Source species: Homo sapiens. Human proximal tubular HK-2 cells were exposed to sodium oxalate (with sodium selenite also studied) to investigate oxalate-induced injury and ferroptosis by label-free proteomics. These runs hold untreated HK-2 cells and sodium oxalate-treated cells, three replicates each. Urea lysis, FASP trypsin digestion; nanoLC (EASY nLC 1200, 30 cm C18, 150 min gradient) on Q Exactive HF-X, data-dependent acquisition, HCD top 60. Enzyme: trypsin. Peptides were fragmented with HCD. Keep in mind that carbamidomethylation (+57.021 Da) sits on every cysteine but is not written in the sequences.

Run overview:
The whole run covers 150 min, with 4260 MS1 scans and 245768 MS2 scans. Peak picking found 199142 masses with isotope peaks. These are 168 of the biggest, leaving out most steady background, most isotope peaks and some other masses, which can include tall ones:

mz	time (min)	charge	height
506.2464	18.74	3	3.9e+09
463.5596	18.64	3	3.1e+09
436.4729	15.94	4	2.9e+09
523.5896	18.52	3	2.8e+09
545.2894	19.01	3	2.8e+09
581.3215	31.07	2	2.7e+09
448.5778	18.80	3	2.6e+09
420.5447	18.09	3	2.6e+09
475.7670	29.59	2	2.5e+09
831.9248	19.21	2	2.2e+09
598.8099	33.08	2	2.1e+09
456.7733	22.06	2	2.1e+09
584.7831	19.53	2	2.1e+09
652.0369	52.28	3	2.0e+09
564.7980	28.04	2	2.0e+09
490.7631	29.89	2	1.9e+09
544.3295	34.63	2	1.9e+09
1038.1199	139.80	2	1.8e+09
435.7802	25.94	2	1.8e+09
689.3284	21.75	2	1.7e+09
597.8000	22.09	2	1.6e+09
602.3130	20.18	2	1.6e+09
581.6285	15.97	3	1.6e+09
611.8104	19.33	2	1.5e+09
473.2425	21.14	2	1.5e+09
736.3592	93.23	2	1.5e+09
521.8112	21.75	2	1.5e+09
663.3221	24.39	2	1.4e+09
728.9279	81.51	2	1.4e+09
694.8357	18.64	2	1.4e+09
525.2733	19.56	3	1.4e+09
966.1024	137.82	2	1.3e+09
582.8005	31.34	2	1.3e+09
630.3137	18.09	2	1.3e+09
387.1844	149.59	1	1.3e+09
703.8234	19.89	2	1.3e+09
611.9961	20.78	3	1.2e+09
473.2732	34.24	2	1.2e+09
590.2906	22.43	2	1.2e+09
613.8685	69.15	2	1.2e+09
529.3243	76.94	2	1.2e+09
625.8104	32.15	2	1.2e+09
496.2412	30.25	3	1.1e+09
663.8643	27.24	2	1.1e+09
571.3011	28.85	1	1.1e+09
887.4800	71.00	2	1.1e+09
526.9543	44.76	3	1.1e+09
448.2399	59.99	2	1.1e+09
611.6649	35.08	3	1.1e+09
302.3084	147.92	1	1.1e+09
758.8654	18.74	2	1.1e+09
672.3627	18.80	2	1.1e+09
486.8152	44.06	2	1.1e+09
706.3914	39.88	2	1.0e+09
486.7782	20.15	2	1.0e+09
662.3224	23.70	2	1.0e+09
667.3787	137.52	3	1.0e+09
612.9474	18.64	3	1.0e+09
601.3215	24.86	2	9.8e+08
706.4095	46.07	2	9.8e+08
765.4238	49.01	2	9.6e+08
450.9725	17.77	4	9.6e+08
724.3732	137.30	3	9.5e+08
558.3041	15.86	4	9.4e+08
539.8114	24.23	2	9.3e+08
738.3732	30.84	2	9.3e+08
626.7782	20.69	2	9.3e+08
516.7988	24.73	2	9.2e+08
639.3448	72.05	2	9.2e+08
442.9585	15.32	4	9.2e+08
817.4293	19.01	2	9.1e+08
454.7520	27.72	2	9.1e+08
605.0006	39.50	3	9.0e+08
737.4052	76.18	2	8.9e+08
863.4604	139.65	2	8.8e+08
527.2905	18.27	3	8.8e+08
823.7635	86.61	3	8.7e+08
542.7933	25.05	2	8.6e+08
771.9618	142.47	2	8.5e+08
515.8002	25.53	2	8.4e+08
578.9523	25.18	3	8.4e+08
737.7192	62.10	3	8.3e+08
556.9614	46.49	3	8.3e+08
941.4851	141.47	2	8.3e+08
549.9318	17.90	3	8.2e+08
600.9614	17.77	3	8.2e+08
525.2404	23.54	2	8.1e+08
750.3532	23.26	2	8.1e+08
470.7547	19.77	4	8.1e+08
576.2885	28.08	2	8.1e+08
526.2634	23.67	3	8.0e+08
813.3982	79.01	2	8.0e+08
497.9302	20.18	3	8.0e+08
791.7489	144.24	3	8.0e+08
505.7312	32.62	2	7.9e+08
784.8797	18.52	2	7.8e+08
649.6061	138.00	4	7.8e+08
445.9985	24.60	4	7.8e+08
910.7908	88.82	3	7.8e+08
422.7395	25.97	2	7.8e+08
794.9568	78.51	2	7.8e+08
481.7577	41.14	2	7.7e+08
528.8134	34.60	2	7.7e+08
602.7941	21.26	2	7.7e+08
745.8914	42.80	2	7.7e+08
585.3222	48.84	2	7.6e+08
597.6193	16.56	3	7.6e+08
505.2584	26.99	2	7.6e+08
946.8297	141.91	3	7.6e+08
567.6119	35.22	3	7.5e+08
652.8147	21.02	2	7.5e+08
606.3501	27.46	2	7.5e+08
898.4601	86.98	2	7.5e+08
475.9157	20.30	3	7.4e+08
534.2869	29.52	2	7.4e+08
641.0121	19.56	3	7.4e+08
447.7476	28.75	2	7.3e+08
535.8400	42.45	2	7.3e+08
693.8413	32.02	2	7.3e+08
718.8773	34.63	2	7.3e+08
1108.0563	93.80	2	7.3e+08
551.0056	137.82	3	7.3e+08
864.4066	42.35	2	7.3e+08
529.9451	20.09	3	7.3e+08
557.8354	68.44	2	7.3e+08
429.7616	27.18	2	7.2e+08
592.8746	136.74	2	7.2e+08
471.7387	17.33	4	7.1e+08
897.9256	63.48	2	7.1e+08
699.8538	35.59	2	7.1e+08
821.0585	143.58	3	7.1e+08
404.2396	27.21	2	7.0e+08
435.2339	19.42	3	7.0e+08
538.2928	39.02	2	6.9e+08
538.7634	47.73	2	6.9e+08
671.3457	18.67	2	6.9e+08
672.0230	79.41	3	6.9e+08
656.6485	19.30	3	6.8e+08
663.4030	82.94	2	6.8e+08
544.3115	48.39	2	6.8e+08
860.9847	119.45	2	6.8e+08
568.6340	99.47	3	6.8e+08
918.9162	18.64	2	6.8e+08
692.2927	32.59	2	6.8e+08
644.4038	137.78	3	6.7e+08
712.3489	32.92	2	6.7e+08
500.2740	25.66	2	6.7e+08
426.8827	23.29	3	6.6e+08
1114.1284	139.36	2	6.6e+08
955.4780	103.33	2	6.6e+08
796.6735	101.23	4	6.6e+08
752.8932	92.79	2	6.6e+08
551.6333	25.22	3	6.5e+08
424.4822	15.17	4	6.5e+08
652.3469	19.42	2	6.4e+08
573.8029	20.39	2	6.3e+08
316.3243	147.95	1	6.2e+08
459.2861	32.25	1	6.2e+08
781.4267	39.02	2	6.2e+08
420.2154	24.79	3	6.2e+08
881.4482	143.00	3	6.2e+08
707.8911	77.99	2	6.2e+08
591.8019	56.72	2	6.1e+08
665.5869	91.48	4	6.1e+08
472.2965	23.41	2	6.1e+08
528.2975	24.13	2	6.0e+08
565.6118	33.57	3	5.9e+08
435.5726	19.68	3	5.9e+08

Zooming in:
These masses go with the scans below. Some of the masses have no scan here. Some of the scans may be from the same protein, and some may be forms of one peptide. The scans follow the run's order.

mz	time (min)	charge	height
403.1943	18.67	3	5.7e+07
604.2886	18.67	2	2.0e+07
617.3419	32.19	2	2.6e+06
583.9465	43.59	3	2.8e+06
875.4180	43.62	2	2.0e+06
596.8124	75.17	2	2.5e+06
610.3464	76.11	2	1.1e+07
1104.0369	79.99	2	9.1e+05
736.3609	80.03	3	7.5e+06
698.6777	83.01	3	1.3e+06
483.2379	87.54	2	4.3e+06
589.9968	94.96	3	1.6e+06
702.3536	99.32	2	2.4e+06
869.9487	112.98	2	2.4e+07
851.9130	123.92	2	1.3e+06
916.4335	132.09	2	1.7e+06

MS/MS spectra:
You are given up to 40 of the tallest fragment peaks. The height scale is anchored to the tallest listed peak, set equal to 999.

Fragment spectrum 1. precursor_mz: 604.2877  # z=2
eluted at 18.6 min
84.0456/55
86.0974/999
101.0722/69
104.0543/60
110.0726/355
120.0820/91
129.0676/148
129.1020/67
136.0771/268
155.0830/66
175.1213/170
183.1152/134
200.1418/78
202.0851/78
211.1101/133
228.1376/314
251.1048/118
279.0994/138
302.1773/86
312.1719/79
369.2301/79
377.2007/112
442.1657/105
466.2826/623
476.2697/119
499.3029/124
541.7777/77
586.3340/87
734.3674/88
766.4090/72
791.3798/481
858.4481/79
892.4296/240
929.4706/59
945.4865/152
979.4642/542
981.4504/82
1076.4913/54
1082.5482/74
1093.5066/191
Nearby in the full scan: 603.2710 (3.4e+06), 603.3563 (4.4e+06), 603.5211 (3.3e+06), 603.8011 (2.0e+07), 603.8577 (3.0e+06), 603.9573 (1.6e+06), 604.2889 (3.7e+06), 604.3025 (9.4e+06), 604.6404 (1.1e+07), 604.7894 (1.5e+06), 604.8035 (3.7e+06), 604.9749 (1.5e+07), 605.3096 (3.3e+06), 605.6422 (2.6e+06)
Peak assignments: 175.1213: y1 | 369.2301: y3 | 466.2826: y4 | 302.1773: y5++ | 766.4090: y6 | 929.4706: y7 | 279.0994: b2 | 442.1657: b3 | 251.1048: a2 | 110.0726: immonium H | 136.0771: immonium Y
Ranked matches:
  DYYYHPPPR	firm, 99%

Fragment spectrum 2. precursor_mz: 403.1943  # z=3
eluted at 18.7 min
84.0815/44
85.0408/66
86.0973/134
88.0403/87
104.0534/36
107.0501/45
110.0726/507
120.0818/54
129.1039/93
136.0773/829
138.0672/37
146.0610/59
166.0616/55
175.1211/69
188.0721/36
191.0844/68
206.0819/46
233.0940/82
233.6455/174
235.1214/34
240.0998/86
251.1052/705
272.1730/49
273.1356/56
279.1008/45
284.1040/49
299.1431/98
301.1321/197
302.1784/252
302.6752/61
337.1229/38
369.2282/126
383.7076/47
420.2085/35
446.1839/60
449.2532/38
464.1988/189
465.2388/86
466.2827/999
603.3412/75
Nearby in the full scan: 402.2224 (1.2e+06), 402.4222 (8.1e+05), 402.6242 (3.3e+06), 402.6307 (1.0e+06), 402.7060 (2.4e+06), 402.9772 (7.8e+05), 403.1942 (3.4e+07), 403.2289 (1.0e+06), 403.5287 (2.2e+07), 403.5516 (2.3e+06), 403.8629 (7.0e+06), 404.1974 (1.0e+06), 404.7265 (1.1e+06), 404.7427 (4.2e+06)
Same neutral mass as scan 1, at another charge and at about the same time. Shared peaks include scan 1's b2, y1, y3, y4 and y5++.
Peak assignments: 175.1211: y1 | 272.1730: y2 | 369.2282: y3 | 466.2827: y4 | 233.6455: y4++ | 603.3412: y5 | 302.1784: y5++ | 383.7076: y6++ | 465.2388: y7++ | 279.1008: b2 | 449.2532: y4-NH3 | 88.0403: a1 | 251.1052: a2 | 235.1214: int(HP) | 273.1356: int(YH-CO) | 301.1321: int(YH) | 464.1988: int(YYH) | 110.0726: immonium H | 136.0773: immonium Y
Ranked matches:
  DYYYHPPPR	firm, 99%

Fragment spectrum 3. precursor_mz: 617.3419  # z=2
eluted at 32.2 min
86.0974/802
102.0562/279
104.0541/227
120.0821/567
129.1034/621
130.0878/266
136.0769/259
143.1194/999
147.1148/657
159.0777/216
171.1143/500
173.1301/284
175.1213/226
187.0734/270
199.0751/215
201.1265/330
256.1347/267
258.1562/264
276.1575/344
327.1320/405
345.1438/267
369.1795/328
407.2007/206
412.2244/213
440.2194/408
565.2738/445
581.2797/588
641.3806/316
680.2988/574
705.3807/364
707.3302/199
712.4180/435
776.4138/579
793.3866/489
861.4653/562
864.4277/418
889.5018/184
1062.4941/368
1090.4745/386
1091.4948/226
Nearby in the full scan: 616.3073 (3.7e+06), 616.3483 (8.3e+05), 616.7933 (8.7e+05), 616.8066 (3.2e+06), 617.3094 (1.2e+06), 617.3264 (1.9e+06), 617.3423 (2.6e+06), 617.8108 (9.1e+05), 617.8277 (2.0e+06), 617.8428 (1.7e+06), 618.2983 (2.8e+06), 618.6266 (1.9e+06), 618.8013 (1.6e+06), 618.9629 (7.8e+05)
Peak assignments: 147.1148: y1 | 276.1575: y2 | 861.4653: y7 | 129.1034: y1-H2O | 130.0878: y1-NH3 | 86.0974: immonium L/I | 102.0562: immonium E
Ranked matches:
  ATTVTEEILEK	fair, 65%

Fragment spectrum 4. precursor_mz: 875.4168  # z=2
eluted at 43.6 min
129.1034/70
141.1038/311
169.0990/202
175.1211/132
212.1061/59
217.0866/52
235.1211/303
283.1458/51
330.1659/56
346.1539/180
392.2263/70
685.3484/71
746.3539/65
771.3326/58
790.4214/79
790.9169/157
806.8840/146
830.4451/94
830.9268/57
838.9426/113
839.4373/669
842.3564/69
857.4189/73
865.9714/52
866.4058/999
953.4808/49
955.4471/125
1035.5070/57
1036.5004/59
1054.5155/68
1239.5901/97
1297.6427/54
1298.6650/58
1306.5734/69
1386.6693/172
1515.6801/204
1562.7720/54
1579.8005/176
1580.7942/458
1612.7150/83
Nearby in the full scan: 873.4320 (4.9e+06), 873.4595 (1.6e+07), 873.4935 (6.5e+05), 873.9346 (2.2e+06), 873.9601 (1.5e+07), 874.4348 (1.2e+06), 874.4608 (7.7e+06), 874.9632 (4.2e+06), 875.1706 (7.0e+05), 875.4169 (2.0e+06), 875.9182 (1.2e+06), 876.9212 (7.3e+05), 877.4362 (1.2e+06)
Peak assignments: 175.1211: y1 | 771.3326: y6 | 842.3564: y7 | 955.4471: y8 | 1054.5155: y9 | 1239.5901: y11 | 1386.6693: y12 | 1515.6801: y13 | 806.8840: y14++ | 235.1211: b2 | 1036.5004: y9-H2O | 346.1539: b3-H2O | 866.4058: precursor-H2O++
Ranked matches:
  HPEFGQVLASCSFDR	firm, 99%

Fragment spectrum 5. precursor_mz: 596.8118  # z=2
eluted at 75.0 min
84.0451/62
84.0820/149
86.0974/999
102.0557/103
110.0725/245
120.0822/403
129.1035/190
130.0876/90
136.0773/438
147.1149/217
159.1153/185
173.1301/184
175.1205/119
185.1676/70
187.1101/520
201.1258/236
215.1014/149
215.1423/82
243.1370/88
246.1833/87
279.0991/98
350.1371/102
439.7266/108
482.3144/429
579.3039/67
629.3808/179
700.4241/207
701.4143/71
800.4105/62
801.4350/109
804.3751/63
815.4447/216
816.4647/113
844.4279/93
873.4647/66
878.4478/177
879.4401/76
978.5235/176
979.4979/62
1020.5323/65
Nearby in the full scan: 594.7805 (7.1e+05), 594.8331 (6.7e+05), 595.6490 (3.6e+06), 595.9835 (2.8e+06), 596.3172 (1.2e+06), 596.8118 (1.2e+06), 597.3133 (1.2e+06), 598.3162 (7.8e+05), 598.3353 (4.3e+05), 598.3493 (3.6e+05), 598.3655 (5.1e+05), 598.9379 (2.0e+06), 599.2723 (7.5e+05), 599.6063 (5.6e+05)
Peak assignments: 175.1205: y1 | 482.3144: y4 | 629.3808: y5 | 700.4241: y6 | 815.4447: y7 | 978.5235: y8 | 215.1014: b2 | 187.1101: a2 | 279.0991: int(YD) | 350.1371: int(YDA) | 86.0974: immonium L/I | 120.0822: immonium F | 136.0773: immonium Y
Ranked matches:
  DVYDAFPPLR	firm, 99%

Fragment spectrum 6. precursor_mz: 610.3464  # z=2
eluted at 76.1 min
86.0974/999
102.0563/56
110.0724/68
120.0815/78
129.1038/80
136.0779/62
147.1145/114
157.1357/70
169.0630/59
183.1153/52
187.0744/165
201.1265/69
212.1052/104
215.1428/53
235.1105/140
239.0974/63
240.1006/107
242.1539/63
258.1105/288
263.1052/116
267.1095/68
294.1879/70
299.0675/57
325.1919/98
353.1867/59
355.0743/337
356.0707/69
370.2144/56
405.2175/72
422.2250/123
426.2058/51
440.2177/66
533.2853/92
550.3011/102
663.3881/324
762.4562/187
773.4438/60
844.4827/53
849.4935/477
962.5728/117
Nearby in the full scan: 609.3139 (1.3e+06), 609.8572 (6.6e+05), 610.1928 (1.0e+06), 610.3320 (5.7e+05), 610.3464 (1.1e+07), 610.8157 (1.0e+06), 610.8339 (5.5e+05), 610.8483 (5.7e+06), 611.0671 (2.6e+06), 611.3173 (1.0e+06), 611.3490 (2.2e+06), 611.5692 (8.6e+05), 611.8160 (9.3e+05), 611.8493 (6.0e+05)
Peak assignments: 147.1145: y1 | 294.1879: y2 | 550.3011: y4 | 663.3881: y5 | 762.4562: y6 | 849.4935: y7 | 962.5728: y8 | 187.0744: b2 | 258.1105: b3 | 129.1038: y1-H2O | 405.2175: y3-NH3 | 533.2853: y4-NH3 | 169.0630: b2-H2O | 240.1006: b3-H2O | 353.1867: b4-H2O | 440.2177: b5-H2O | 102.0563: a1 | 183.1153: int(LS-H2O) | 201.1265: int(LS) | 242.1539: int(LQ) | 370.2144: int(LQQ) | 86.0974: immonium L/I | 120.0815: immonium F
Ranked matches:
  EGALSVLQQFK	firm, 99%

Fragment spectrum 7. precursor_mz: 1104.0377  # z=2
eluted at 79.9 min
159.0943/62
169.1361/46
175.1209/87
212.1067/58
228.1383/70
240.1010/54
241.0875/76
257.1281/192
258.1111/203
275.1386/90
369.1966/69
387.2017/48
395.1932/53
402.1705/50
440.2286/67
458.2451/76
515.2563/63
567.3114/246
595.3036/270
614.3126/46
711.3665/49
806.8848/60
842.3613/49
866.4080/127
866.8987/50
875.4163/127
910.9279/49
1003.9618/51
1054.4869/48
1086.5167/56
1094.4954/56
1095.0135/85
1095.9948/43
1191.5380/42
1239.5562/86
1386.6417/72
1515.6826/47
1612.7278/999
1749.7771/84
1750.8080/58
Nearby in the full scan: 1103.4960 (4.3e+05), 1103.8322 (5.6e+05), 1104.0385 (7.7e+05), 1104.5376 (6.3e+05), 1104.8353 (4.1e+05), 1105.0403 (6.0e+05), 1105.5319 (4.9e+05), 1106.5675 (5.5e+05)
Relative to scan 4, this peptide measures about 457.24 Da heavier. Shared peaks include that scan's y1, y7, y12, y13 and y14++.
Peak assignments: 175.1209: y1 | 842.3613: y7 | 1054.4869: y9 | 1239.5562: y11 | 1386.6417: y12 | 1515.6826: y13 | 1612.7278: y14 | 806.8848: y14++ | 1749.7771: y15 | 875.4163: y15++ | 910.9279: y16++ | 1003.9618: y17++ | 387.2017: b3 | 458.2451: b4 | 595.3036: b5 | 866.4080: y15-H2O++ | 866.8987: y15-NH3++ | 369.1966: b3-H2O | 440.2286: b4-H2O | 1095.0135: precursor-H2O++ | 159.0943: immonium W
Ranked matches:
  VTWAHPEFGQVLASCSFDR	firm, 99%

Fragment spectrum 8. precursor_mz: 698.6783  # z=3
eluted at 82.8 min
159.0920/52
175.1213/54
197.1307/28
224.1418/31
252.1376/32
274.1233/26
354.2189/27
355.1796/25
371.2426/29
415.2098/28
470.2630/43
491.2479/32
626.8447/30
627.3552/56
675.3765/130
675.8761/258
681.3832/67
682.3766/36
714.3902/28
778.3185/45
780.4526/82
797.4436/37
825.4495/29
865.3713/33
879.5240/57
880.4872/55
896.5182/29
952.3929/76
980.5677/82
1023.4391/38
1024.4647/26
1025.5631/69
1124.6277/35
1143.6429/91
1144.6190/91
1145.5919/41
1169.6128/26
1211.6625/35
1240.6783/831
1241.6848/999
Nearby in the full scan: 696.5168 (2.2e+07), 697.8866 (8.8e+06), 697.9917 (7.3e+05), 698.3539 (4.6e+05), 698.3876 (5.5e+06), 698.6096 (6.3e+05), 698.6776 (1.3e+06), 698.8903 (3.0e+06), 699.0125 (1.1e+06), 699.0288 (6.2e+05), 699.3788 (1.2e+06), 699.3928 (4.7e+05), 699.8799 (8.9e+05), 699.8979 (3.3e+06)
Peak assignments: 175.1213: y1 | 491.2479: y4 | 778.3185: y7 | 952.3929: y9 | 355.1796: b3-H2O | 1124.6277: b11-H2O | 1211.6625: b12-H2O | 159.0920: immonium W
Ranked matches:
  VSWNITGTVLASSGDDGCVR	tentative, 60%

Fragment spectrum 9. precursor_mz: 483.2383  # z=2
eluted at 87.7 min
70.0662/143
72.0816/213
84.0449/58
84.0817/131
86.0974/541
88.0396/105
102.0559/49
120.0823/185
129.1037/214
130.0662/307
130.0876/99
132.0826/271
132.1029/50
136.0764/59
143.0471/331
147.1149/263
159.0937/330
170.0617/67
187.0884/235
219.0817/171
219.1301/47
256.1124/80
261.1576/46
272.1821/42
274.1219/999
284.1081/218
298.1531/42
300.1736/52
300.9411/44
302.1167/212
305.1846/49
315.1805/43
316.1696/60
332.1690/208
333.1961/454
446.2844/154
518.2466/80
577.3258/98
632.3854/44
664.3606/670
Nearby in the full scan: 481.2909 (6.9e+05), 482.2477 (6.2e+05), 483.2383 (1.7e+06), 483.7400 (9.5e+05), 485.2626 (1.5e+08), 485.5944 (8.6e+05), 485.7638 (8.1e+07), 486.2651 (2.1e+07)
Peak assignments: 147.1149: y1 | 333.1961: y2 | 446.2844: y3 | 577.3258: y4 | 664.3606: y5 | 302.1167: b2 | 129.1037: y1-H2O | 130.0876: y1-NH3 | 316.1696: y2-NH3 | 284.1081: b2-H2O | 88.0396: a1 | 274.1219: a2 | 219.0817: int(SM) | 272.1821: int(LW-CO) | 300.1736: int(LW) | 332.1690: int(SML) | 84.0817: immonium K-NH3 | 86.0974: immonium L/I | 159.0937: immonium W
Ranked matches:
  DWSMLWK	firm, 99%

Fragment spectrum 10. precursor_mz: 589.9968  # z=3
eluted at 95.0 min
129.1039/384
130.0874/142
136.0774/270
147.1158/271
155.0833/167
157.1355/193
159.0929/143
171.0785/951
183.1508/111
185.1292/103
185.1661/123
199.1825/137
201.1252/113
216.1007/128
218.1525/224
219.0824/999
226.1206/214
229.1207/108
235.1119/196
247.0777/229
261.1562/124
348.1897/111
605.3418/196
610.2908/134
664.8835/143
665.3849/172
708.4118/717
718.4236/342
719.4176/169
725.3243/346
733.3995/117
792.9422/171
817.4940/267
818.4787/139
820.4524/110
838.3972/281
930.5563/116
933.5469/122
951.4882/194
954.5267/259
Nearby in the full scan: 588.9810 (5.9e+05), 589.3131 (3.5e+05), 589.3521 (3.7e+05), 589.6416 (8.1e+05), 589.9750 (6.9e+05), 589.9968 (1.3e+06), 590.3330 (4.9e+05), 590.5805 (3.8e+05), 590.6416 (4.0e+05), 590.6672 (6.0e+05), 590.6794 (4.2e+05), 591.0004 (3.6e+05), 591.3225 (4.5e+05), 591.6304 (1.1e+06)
Peak assignments: 147.1158: y1 | 261.1562: y2 | 348.1897: y3 | 610.2908: y5 | 725.3243: y6 | 838.3972: y7 | 951.4882: y8 | 820.4524: y14++ | 605.3418: b5 | 718.4236: b6 | 817.4940: b7 | 930.5563: b8 | 129.1039: y1-H2O | 130.0874: y1-NH3 | 136.0774: immonium Y
Ranked matches:
  KYLAEIVLIDDFSNK	firm, 99%

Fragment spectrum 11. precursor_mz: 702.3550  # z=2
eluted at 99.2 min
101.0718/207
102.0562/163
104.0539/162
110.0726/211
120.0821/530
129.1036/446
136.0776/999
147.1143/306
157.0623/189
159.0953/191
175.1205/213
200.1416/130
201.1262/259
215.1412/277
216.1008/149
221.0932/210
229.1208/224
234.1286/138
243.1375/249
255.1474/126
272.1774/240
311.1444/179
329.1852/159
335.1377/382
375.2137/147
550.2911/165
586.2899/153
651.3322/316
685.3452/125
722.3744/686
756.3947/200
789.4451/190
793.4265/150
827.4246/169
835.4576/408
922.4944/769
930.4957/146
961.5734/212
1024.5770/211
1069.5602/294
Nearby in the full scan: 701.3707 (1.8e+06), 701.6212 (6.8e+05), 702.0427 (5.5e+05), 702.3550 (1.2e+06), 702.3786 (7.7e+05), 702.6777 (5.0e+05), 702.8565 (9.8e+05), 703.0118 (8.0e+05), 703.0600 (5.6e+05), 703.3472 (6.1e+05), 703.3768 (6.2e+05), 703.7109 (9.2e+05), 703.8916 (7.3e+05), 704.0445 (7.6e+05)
Peak assignments: 175.1205: y1 | 272.1774: y2 | 550.2911: y4 | 651.3322: y5 | 722.3744: y6 | 835.4576: y7 | 922.4944: y8 | 1069.5602: y9 | 221.0932: b2 | 335.1377: b3 | 255.1474: y2-NH3 | 201.1262: int(SL) | 104.0539: immonium M | 120.0821: immonium F | 136.0776: immonium Y
Ranked matches:
  YGNFSLATMFPR	firm, 99%

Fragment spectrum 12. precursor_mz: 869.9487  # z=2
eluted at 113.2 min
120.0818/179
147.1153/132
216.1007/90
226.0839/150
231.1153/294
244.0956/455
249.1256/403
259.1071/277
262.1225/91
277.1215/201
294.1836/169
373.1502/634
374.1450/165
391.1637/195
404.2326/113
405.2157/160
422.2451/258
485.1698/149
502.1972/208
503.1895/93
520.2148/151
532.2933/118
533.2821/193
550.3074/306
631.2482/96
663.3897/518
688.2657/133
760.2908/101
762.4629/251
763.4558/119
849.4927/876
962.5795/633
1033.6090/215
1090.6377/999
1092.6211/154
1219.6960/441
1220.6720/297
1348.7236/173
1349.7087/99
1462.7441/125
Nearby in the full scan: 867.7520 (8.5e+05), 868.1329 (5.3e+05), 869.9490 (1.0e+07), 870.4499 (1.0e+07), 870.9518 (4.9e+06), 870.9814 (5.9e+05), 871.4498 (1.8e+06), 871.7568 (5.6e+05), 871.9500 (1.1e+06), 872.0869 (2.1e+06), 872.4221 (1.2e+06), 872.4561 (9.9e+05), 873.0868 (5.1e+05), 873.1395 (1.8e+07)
Compared with scan 6, this peptide measures about 519.20 Da heavier. Shared peaks include that scan's y1, y2, y4, y5, y6, y7 and y8.
Peak assignments: 147.1153: y1 | 294.1836: y2 | 422.2451: y3 | 550.3074: y4 | 663.3897: y5 | 762.4629: y6 | 849.4927: y7 | 962.5795: y8 | 1033.6090: y9 | 1090.6377: y10 | 1219.6960: y11 | 1348.7236: y12 | 277.1215: b2 | 391.1637: b3 | 520.2148: b4 | 404.2326: y3-H2O | 405.2157: y3-NH3 | 532.2933: y4-H2O | 533.2821: y4-NH3 | 259.1071: b2-H2O | 373.1502: b3-H2O | 374.1450: b3-NH3 | 502.1972: b4-H2O | 503.1895: b4-NH3 | 631.2482: b5-H2O | 688.2657: b6-H2O | 760.2908: b7-NH3 | 249.1256: a2 | 216.1007: int(NE-CO) | 226.0839: int(NE-H2O) | 244.0956: int(NE) | 262.1225: int(FN) | 120.0818: immonium F
Ranked matches:
  EFNEEGALSVLQQFK	firm, 99%

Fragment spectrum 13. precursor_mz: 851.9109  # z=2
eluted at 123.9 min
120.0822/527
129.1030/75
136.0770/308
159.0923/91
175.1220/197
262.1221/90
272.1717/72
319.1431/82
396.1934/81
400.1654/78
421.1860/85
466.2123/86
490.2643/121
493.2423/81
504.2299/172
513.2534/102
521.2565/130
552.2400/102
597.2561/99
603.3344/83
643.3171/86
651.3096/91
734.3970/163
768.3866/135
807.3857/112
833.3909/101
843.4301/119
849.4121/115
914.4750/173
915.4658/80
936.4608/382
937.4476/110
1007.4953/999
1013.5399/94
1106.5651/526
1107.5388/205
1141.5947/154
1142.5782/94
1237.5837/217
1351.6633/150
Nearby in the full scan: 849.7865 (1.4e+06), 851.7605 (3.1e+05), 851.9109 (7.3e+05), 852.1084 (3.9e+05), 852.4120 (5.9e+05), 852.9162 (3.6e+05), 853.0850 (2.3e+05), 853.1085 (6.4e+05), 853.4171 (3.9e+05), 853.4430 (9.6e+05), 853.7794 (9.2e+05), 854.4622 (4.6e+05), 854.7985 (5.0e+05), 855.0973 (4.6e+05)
Peak assignments: 175.1220: y1 | 490.2643: y4 | 734.3970: y6 | 849.4121: y7 | 936.4608: y8 | 1007.4953: y9 | 1106.5651: y10 | 1237.5837: y11 | 1351.6633: y12 | 466.2123: b4 | 597.2561: b5 | 262.1221: int(FN) | 319.1431: int(GFN) | 120.0822: immonium F
Ranked matches:
  FGFNMVASDMISLDR	firm, 99%

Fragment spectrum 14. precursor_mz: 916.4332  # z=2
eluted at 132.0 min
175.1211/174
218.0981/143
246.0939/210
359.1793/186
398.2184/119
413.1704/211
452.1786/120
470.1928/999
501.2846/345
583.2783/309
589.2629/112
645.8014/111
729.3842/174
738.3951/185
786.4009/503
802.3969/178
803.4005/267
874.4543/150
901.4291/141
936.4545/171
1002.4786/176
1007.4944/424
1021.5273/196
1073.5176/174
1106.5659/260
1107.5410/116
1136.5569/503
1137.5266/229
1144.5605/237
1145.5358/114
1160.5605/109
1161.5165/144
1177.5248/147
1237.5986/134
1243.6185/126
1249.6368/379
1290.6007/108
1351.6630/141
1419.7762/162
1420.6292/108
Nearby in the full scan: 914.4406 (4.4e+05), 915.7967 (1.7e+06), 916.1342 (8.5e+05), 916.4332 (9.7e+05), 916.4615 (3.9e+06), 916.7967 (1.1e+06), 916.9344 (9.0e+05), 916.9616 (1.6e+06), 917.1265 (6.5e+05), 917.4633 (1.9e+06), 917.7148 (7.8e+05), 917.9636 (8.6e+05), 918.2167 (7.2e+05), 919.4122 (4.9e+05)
Compared with scan 13, the neutral mass is about 129.04 Da heavier. Recurring here: scan 13's y1, y8, y9, y10, y11 and y12.
Peak assignments: 175.1211: y1 | 936.4545: y8 | 1007.4944: y9 | 1106.5659: y10 | 1237.5986: y11 | 1351.6630: y12
Ranked matches:
  EFGFNMVASDMISLDR	good, 90%

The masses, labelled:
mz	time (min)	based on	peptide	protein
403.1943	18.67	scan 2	DYYYHPPPR	HNRNPR
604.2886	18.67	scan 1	DYYYHPPPR	HNRNPR
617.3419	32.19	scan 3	ATTVTEEILEK (uncertain)	HNRNPR, if the peptide is right
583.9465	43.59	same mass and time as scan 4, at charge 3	HPEFGQVLASCSFDR	SEH1L
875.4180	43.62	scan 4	HPEFGQVLASCSFDR	SEH1L
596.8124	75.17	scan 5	DVYDAFPPLR	MRPS23
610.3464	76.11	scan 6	EGALSVLQQFK	HNRNPR
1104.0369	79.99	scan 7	VTWAHPEFGQVLASCSFDR	SEH1L
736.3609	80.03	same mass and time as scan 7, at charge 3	VTWAHPEFGQVLASCSFDR	SEH1L
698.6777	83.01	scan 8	VSWNITGTVLASSGDDGCVR (uncertain)	SEH1L, if the peptide is right
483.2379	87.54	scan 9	DWSMLWK	GALNT7
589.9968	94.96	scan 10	KYLAEIVLIDDFSNK	GALNT7
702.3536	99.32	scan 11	YGNFSLATMFPR	UBXN4
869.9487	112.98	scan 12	EFNEEGALSVLQQFK	HNRNPR
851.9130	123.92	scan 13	FGFNMVASDMISLDR	GALNT7
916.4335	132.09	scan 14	EFGFNMVASDMISLDR	GALNT7

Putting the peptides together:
- Scans 1, 2, 6 and 12: 3 peptides of Heterogeneous nuclear ribonucleoprotein R (HNRNPR, O43390). These scans cover residues 70-84 and 433-441 of its 633 residues. Scan 3 may belong here too.
- Scans 4 and 7: 2 peptides of Nucleoporin SEH1 (SEH1L, Q96EE3). These scans cover residues 63-81 of its 360 residues. Scan 8 may belong here too.
- Scans 9, 10, 13 and 14: 4 peptides of N-acetylgalactosaminyltransferase 7 (GALNT7, Q86SF2). These scans cover residues 172-187, 237-251 and 357-363 of its 657 residues.